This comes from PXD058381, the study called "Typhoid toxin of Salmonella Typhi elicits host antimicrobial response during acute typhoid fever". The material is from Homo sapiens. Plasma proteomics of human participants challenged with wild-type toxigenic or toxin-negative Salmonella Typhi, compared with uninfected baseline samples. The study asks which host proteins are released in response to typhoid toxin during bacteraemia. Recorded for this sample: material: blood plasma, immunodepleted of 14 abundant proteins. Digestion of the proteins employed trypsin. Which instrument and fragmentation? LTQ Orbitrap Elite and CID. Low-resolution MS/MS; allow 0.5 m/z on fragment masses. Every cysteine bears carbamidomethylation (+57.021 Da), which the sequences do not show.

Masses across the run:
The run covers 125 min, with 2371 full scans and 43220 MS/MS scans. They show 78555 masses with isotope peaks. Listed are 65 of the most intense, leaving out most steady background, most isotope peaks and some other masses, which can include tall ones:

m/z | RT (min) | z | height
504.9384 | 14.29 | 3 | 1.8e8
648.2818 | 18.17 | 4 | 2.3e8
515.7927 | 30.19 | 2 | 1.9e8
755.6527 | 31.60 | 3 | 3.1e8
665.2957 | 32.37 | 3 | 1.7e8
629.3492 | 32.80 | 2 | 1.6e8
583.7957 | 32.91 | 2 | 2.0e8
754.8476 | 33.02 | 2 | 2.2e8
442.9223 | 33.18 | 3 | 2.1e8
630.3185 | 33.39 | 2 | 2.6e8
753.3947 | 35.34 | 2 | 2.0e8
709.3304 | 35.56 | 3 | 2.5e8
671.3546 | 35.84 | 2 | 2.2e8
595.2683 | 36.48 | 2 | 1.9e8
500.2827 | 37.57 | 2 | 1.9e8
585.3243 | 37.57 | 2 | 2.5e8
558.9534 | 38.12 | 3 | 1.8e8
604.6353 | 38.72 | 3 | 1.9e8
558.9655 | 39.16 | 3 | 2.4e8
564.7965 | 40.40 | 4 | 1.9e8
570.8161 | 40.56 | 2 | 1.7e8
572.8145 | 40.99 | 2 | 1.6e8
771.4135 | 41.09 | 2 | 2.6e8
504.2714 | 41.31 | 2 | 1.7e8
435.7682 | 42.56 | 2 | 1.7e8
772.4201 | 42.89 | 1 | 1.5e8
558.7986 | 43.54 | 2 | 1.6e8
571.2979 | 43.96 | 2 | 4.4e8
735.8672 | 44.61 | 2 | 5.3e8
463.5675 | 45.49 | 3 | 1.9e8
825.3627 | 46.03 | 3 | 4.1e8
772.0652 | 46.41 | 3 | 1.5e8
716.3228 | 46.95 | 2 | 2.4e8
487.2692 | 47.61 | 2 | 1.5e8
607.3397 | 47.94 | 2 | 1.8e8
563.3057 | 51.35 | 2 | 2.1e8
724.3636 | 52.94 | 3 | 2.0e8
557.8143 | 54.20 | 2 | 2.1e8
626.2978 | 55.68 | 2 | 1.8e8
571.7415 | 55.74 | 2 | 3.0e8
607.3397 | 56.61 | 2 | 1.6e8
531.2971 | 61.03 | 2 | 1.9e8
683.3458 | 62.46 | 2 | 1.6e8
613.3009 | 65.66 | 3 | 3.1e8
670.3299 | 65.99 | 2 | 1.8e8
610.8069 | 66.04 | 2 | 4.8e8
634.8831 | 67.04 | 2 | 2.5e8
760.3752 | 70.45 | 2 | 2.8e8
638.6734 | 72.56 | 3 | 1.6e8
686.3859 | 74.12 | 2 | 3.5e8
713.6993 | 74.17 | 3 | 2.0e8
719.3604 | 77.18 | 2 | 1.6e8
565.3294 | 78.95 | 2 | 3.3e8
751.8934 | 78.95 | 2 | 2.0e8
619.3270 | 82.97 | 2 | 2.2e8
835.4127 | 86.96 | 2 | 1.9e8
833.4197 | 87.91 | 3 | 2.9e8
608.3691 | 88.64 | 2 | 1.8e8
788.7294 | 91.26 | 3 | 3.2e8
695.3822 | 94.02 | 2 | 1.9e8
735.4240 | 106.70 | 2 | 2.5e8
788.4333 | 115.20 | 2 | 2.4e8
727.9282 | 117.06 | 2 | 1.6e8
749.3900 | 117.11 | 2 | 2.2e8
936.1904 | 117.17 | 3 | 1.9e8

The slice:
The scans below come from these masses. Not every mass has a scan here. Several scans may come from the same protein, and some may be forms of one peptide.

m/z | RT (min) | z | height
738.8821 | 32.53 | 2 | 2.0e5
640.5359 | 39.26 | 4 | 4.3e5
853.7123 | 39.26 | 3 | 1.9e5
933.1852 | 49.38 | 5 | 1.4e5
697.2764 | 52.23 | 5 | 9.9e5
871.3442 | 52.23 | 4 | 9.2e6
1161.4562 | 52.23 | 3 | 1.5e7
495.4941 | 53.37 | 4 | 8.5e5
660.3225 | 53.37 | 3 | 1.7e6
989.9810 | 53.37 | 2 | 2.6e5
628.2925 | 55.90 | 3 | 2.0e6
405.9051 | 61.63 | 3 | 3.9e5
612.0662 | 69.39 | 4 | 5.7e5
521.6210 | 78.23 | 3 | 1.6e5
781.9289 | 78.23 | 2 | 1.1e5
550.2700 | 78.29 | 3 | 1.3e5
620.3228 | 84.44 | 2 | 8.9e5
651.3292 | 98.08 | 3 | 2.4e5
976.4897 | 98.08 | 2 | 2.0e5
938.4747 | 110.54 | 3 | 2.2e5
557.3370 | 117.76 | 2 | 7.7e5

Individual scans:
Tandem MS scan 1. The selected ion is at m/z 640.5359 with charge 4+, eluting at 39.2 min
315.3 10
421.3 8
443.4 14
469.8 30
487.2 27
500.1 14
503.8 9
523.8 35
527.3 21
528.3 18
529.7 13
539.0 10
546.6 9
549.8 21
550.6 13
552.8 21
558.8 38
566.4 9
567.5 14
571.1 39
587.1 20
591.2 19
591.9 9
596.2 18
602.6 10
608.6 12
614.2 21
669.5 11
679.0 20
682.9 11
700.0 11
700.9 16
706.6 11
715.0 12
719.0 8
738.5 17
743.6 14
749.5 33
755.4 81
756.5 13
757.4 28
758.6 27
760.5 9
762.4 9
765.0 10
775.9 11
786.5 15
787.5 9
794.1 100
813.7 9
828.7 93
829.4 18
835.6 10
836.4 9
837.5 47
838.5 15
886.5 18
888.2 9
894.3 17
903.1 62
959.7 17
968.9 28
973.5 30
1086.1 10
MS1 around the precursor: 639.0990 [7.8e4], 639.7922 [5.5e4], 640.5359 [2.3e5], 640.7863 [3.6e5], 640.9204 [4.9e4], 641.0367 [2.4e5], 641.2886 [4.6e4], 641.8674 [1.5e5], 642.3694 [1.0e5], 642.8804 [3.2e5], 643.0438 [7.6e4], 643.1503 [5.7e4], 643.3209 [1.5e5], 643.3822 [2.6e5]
Peak assignments:
ion	m/z
b14²⁺	794.1
b15-H2O²⁺	828.7
y6	755.4
b16²⁺	903.1
b15²⁺	837.5
b15³⁺	558.8
b13-H2O²⁺	749.5
y8	973.5
y7	886.5
y6 13C	756.5
b12²⁺	715.0
y3-H2O	315.3
What it could be:
- KELFYKADGESCSASMMYQEGK (fairly high, 90%)

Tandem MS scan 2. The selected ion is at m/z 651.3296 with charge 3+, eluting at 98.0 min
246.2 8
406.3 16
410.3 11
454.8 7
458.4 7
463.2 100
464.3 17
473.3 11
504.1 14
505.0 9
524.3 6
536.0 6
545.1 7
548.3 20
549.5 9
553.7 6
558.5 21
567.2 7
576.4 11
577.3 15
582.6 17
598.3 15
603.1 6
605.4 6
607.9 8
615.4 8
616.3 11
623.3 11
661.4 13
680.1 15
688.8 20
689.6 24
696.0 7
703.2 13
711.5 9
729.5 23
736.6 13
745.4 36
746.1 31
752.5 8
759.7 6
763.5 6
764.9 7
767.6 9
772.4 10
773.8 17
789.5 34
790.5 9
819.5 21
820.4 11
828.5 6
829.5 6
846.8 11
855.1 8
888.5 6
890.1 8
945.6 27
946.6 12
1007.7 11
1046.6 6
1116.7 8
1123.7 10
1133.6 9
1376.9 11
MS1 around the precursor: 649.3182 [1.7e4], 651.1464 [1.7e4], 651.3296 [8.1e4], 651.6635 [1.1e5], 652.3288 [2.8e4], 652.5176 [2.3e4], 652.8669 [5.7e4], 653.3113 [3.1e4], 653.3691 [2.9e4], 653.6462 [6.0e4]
Peak assignments:
ion	m/z
y4	463.2
b14²⁺	745.4
y15²⁺	789.5
b9	945.6
y13²⁺	689.6
y7-NH3	729.5
y4 13C	464.3
b13-H2O²⁺	680.1
b14-H2O²⁺	736.6
b9 13C	946.6
y5	576.4
b13	1376.9
y9	1007.7
y6-NH3	616.3
b9²⁺	473.3
y6-H2O	615.4
b10	1046.6
What it could be:
- TCLSLLSLGTCLGLACGR (high, 99%)

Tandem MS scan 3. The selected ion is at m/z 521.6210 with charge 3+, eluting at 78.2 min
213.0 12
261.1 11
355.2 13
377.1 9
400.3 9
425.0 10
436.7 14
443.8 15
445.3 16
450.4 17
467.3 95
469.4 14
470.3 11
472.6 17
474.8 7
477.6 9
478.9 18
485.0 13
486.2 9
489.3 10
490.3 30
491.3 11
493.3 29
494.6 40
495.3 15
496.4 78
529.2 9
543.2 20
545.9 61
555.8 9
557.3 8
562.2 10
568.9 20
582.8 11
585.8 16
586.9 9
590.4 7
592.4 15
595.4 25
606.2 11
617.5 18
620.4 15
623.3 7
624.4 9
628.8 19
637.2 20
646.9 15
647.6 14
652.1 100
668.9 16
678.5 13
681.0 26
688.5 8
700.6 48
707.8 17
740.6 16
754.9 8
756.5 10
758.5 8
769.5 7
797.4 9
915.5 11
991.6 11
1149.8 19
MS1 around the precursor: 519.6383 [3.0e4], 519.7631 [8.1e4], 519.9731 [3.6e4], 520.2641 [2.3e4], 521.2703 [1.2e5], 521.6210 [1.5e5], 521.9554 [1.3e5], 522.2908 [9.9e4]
Peak assignments:
ion	m/z
y12²⁺	652.1
y13³⁺	467.3
y9²⁺	496.4
y10²⁺	545.9
y13²⁺	700.6
y11²⁺	595.4
y4	450.4
b8²⁺	472.6
b11²⁺	585.8
y6	620.4
y9	991.6
b2	261.1
b10²⁺	557.3
What it could be:
- YPLVVFSHGLGAFR (high, 99%)

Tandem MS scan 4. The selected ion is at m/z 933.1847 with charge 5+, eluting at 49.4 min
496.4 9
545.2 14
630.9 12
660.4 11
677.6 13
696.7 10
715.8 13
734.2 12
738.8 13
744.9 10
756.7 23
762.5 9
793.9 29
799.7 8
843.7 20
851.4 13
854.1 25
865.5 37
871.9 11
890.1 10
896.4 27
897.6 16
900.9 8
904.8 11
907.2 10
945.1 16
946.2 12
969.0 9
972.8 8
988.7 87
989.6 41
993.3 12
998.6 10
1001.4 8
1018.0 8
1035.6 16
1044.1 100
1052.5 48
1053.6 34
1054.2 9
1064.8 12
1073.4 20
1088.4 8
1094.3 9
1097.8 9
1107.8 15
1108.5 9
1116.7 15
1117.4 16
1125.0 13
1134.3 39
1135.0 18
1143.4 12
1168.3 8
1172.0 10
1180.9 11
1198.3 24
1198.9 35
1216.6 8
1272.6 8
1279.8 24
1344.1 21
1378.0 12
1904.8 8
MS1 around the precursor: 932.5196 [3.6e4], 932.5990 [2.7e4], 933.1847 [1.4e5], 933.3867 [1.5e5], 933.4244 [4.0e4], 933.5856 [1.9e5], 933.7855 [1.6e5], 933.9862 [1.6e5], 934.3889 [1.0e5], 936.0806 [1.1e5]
Peak assignments:
ion	m/z
y16²⁺	988.7
b9	1052.5
y18²⁺	1134.3
b19²⁺	1198.9
b9 13C	1053.6
a8 or b21³⁺	896.4
b21²⁺	1344.1
b17²⁺	1073.4
y15²⁺	945.1
b18²⁺	1117.4
y18-H2O²⁺	1125.0
b19³⁺	799.7
y9	1088.4
b23-H2O³⁺	972.8
What it could be:
- CTEGFN[Deamidated]VDKKCQCDELCSYYQSCCTDYTAECKPQVTR (low, 45%)
- CTEGFNVDKKCQCDELCSYYQSCCTDYTAECKPQVTR isolated at M+1 (very low, 15%)
- CTEGFNVDKKCQ[Deamidated]CDELCSYYQSCCTDYTAECKPQVTR (very low, 10%)
- something else (very low, 30%)

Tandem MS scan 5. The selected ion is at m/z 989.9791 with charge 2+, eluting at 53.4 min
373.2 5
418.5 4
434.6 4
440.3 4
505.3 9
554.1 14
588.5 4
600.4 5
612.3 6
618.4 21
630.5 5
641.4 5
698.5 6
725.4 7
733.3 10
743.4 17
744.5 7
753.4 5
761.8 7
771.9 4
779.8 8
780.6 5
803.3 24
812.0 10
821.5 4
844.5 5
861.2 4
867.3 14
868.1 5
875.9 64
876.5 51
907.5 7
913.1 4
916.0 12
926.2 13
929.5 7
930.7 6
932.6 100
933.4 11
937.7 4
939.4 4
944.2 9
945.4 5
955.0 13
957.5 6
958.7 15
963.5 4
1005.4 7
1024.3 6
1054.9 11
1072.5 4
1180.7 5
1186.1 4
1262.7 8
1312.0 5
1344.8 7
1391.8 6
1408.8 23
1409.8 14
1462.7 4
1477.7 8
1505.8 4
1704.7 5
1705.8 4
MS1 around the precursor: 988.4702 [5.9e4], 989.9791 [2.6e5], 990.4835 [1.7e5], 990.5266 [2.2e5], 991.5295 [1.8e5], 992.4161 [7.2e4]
Peak assignments:
ion	m/z
y15²⁺	932.6
y14²⁺	875.9
y11	1408.8
y11 13C	1409.8
b5-NH3	554.1
y7	907.5
b14	1704.7
y9	1180.7
y5	588.5
y12-NH3	1505.8
b14 13C	1705.8
b9	1072.5
What it could be:
- DIPMNPMCIYRSPEKK (high, 99%)

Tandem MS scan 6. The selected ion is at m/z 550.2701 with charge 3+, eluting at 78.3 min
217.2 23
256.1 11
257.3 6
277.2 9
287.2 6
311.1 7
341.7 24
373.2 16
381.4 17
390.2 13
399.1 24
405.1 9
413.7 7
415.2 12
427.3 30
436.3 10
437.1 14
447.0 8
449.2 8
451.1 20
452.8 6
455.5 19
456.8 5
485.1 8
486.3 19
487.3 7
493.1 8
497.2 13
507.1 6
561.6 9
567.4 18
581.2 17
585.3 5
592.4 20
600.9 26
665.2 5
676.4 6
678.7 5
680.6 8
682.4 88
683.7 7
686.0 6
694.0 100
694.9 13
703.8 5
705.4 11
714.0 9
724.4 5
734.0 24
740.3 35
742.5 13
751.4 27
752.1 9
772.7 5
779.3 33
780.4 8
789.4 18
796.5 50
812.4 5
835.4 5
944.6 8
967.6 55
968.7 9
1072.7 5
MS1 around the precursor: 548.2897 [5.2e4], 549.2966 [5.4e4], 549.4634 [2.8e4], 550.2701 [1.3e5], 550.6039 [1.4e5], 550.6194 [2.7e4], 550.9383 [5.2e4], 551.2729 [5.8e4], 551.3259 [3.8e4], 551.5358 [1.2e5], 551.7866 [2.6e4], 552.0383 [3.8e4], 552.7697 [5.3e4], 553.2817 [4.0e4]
Peak assignments:
ion	m/z
y11²⁺	694.0
y6	682.4
b7	967.6
y7	796.5
b5	740.3
b6²⁺	427.3
y12²⁺	751.4
y10²⁺	600.9
y6²⁺	341.7
y7²⁺	399.1
y8²⁺	455.5
y4	486.3
y5-H2O	567.4
y12-H2O²⁺	742.5
y3	415.2
b12²⁺	752.1
b7 13C	968.7
b3	449.2
y4 13C	487.3
y9	1072.7
b6-H2O	835.4
y5	585.3
What it could be:
- FDWQYINPVAHMK (high, 99%)

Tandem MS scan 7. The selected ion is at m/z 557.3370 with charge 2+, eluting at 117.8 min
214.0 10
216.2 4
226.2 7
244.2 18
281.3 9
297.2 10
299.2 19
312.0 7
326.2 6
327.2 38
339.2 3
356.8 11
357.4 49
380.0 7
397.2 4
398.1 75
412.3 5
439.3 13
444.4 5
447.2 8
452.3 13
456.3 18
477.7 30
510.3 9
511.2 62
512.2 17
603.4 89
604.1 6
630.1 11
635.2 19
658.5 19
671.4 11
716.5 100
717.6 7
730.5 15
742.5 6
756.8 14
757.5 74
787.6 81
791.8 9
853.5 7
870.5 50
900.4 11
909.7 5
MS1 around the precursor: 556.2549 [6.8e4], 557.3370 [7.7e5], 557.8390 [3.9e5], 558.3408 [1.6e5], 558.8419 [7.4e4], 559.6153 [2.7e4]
Peak assignments:
ion	m/z
y6	716.5
y5	603.4
y7	787.6
b4	398.1
b7	757.5
b5	511.2
b8	870.5
y3	357.4
b3	327.2
a3	299.2
b6	658.5
y4	456.3
y2	244.2
b5 13C	512.2
y4-NH3	439.3
y8	900.4
b2	214.0
b4-H2O	380.0
y6 13C	717.6
b8-NH3	853.5
y2-H2O	226.2
y3-H2O	339.2
What it could be:
- [Formyl]-NALALFVLPK (fairly high, 90%)

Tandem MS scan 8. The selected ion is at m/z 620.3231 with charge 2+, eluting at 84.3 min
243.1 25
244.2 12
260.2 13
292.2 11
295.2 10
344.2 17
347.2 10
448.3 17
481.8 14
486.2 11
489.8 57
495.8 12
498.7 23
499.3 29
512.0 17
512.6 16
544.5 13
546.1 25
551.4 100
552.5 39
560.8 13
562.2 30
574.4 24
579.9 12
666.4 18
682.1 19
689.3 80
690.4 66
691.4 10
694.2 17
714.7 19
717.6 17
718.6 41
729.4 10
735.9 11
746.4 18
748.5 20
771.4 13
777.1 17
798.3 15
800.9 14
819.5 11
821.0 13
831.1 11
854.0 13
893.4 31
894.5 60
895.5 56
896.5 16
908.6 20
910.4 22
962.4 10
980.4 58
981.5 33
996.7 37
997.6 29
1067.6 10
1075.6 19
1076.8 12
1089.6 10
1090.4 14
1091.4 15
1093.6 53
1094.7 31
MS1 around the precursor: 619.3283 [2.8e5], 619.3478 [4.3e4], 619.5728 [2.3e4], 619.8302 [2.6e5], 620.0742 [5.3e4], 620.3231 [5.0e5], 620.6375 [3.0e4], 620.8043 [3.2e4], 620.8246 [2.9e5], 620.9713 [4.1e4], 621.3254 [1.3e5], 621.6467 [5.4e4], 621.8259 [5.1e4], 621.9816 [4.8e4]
Peak assignments:
ion	m/z
y5	551.4
b5	689.3
b8	980.4
b9	1093.6
y5 13C	552.5
b8 13C	981.5
b7	893.4
b9 13C	1094.7
b4	574.4
y8	908.6
b9-H2O	1075.6
y6	666.4
b6	746.4
y2	260.2
b6-NH3	729.4
y3	347.2
b8-H2O	962.4
What it could be:
- [Formyl]-FRIEDGFSLK (medium, 75%)
- something else (very low, 25%)

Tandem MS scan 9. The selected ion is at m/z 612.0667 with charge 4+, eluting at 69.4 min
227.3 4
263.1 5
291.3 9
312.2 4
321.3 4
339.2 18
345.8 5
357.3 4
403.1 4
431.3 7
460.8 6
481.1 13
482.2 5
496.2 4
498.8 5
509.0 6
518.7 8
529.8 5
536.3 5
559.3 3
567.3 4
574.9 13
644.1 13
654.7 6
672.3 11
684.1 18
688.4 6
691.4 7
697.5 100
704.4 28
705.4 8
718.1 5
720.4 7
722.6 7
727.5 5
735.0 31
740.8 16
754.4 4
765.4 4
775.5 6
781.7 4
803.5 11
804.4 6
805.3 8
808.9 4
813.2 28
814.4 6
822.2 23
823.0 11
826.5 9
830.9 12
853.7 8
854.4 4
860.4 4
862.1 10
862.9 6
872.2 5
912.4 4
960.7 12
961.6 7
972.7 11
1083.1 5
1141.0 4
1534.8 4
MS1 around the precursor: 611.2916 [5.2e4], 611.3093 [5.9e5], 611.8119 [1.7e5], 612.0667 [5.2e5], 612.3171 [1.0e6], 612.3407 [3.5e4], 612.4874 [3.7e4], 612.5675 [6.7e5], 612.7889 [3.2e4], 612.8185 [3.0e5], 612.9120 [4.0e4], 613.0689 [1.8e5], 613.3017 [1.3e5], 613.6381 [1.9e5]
Peak assignments:
ion	m/z
y20³⁺	735.0
y6	704.4
b15-H2O²⁺	813.2
b15²⁺	822.2
b3-H2O	339.2
b13²⁺	684.1
b14²⁺	740.8
y15³⁺	574.9
b18²⁺	972.7
y7	803.5
b19³⁺	672.3
y15²⁺	862.1
y14²⁺	826.5
y3	431.3
y7 13C	804.4
b3	357.3
What it could be:
- [Formyl]-SKLPGIVAEGRDDLYVSDAFHK (low, 60%)
- S[Formyl]KLPGIVAEGRDDLYVSDAFHK (very low, 20%)
- something else (very low, 20%)
The peaks do not settle the modification site.

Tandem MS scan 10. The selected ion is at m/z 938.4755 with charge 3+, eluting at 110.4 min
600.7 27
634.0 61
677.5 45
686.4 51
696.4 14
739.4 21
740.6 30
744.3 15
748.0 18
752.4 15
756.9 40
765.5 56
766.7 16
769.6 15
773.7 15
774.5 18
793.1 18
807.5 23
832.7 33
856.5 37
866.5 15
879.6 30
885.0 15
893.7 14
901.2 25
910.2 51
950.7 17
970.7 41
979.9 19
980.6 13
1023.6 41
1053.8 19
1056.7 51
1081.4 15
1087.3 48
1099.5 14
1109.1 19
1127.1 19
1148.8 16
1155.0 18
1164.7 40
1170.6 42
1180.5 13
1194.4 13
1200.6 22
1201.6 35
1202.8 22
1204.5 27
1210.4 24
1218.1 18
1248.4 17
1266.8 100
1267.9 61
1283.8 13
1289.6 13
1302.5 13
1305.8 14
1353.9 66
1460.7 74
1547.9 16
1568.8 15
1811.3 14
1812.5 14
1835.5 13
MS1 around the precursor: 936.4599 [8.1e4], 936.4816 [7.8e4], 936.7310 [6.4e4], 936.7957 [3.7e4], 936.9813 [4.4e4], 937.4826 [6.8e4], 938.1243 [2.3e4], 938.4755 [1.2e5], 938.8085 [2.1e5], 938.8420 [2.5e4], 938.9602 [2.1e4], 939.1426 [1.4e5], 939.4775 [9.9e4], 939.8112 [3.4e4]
Peak assignments:
ion	m/z
y12	1266.8
b13	1460.7
y13	1353.9
y12²⁺	634.0
y12 13C	1267.9
b14-H2O²⁺	765.5
y10	1056.7
b10	1087.3
y13²⁺	677.5
b18-H2O²⁺	970.7
y8	856.5
b16²⁺	879.6
y25³⁺	901.2
y15²⁺	807.5
b11	1200.6
b21²⁺	1109.1
b18²⁺	979.9
b14²⁺	774.5
b23²⁺	1218.1
b14	1547.9
y7-NH3	752.4
y7	769.6
b7	744.3
b24²⁺	1283.8
What it could be:
- LADSKNDNDNIFLSPLSISTAFAMTK (fairly high, 90%)

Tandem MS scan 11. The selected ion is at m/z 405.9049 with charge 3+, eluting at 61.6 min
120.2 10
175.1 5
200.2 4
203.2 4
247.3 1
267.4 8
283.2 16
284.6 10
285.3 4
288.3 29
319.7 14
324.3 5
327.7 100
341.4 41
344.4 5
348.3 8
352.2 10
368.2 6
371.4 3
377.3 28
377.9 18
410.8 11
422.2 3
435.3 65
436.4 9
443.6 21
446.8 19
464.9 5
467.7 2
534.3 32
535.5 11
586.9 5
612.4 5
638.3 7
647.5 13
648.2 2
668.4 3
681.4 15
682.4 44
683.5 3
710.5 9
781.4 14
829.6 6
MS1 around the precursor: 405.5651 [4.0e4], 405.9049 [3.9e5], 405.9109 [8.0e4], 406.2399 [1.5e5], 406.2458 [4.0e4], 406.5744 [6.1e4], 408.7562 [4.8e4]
Peak assignments:
ion	m/z
y3	435.3
b6	682.4
b6²⁺	341.4
y4	534.3
y2	288.3
b7	781.4
y5	647.5
F immonium	120.2
y3 13C	436.4
b8²⁺	464.9
y1	175.1
y5²⁺	324.3
b5²⁺	285.3
b4	422.2
b6 13C	683.5
What it could be:
- AN[Ammonia-loss]RPFLVFIR (medium, 70%)
- something else (very low, 30%)

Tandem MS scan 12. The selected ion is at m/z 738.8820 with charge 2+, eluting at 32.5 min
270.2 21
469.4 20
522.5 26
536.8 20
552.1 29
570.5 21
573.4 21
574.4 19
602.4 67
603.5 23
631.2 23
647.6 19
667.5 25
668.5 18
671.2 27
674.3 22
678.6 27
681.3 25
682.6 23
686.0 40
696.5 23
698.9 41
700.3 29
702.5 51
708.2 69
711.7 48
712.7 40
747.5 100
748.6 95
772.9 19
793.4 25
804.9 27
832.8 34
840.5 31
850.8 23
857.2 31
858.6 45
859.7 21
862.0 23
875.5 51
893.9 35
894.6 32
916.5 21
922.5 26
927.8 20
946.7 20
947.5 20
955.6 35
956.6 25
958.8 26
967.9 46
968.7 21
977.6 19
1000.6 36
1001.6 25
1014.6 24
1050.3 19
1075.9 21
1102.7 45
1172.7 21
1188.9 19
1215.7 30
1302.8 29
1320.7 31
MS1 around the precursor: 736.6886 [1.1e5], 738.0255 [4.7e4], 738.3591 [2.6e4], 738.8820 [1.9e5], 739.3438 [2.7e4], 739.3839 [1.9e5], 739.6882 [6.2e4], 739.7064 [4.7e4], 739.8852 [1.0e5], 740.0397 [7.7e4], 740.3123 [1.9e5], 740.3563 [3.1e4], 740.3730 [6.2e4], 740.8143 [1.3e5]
Peak assignments:
ion	m/z
y6	747.5
b6	602.4
y7	875.5
b10	1102.7
b9	955.6
b11	1215.7
b10²⁺	552.1
b12	1302.8
y4	522.5
b9 13C	956.6
y8-NH3	1014.6
b6 13C	603.5
y11²⁺	631.2
y10-NH3	1172.7
b3-H2O	270.2
What it could be:
- [Formyl]-TSAGTRQPQFISR (medium, 80%)
- T[Formyl]SAGTRQPQFISR (very low, 5%)
- something else (very low, 15%)
The peaks do not settle the modification site.

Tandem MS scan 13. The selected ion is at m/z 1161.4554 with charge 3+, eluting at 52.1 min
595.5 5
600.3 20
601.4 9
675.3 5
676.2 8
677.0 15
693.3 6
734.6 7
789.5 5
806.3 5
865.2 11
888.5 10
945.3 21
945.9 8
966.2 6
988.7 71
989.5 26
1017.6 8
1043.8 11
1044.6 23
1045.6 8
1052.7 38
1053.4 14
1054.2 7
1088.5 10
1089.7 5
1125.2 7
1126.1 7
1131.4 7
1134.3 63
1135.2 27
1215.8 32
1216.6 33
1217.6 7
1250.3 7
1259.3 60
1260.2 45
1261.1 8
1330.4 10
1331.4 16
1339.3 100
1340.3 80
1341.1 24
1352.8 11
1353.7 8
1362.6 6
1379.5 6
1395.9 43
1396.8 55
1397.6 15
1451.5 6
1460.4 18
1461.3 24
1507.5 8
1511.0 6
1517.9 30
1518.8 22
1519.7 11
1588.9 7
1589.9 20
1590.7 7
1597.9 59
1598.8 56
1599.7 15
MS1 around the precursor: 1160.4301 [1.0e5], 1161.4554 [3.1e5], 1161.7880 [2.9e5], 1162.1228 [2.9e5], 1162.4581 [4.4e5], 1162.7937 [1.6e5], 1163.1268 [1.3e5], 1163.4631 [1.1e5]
Peak assignments:
ion	m/z
y21²⁺	1339.3
y16²⁺	988.7
y18²⁺	1134.3
y20²⁺	1259.3
y25²⁺	1597.9
y22²⁺	1395.9
y17²⁺	1052.7
b9	1216.6
y19²⁺	1215.8
y24²⁺	1517.9
y15²⁺	945.3
y5	600.3
y23²⁺	1460.4
y11²⁺	677.0
b8	1053.4
y11	1352.8
y14²⁺	865.2
y7	888.5
y9	1088.5
y5 13C	601.4
y11 13C	1353.7
y8	1017.6
b11	1507.5
b5-NH3	676.2
b8 13C	1054.2
y12²⁺	734.6
b9 13C	1217.6
b7	966.2
b10	1379.5
b5	693.3
b10-NH3	1362.6
y10²⁺	595.5
y9 13C	1089.7
b6	806.3
b5-H2O	675.3
What it could be:
- CQCDELCSYYQSCCTDYTAECKPQVTR (high, 99%)

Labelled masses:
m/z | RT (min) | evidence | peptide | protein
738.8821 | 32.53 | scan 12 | [Formyl]-TSAGTRQPQFISR (site uncertain) | VTN
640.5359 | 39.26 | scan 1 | KELFYKADGESCSASMMYQEGK | SERPINC1
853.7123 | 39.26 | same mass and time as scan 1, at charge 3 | KELFYKADGESCSASMMYQEGK | SERPINC1
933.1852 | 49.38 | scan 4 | CTEGFN[Deamidated]VDKKCQCDELCSYYQSCCTDYTAECKPQVTR (only a guess) | VTN, if the peptide is right
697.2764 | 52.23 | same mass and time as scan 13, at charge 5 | CQCDELCSYYQSCCTDYTAECKPQVTR | VTN
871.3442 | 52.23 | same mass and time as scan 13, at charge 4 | CQCDELCSYYQSCCTDYTAECKPQVTR | VTN
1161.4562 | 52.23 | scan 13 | CQCDELCSYYQSCCTDYTAECKPQVTR | VTN
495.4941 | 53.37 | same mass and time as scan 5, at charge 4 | DIPMNPMCIYRSPEKK | SERPINC1
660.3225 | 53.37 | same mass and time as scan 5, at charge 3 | DIPMNPMCIYRSPEKK | SERPINC1
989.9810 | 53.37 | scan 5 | DIPMNPMCIYRSPEKK | SERPINC1
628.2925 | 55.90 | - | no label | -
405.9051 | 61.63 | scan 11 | AN[Ammonia-loss]RPFLVFIR (uncertain) | SERPINC1, if the peptide is right
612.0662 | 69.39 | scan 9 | [Formyl]-SKLPGIVAEGRDDLYVSDAFHK (uncertain) | SERPINC1, if the peptide is right
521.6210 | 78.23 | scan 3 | YPLVVFSHGLGAFR | PLA2G7
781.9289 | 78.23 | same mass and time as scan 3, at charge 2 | YPLVVFSHGLGAFR | PLA2G7
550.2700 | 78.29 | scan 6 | FDWQYINPVAHMK | PLA2G7
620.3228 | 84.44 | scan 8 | [Formyl]-FRIEDGFSLK (uncertain) | SERPINC1, if the peptide is right
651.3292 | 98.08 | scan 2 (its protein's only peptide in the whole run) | TCLSLLSLGTCLGLACGR | IKBIP (rests on one peptide)
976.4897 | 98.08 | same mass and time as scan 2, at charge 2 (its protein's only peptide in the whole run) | TCLSLLSLGTCLGLACGR | IKBIP (rests on one peptide)
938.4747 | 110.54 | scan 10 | LADSKNDNDNIFLSPLSISTAFAMTK | SERPINC1
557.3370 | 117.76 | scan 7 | [Formyl]-NALALFVLPK | SERPINA7

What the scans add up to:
- Scans 1, 5 and 10: 3 peptides of Antithrombin-III (SERPINC1, P01008). These scans cover residues 46-61, 98-123 and 268-289 of its 464 residues. Scans 8, 9 and 11 may belong here too.
- Scans 3 and 6: 2 peptides of Platelet-activating factor acetylhydrolase (PLA2G7, Q13093). These scans cover residues 22-34 and 144-157 of its 441 residues.
- Scans 12 and 13: 2 peptides of Vitronectin (VTN, P04004). These scans cover residues 38-64 and 325-337 of its 478 residues. Scan 4 may belong here too.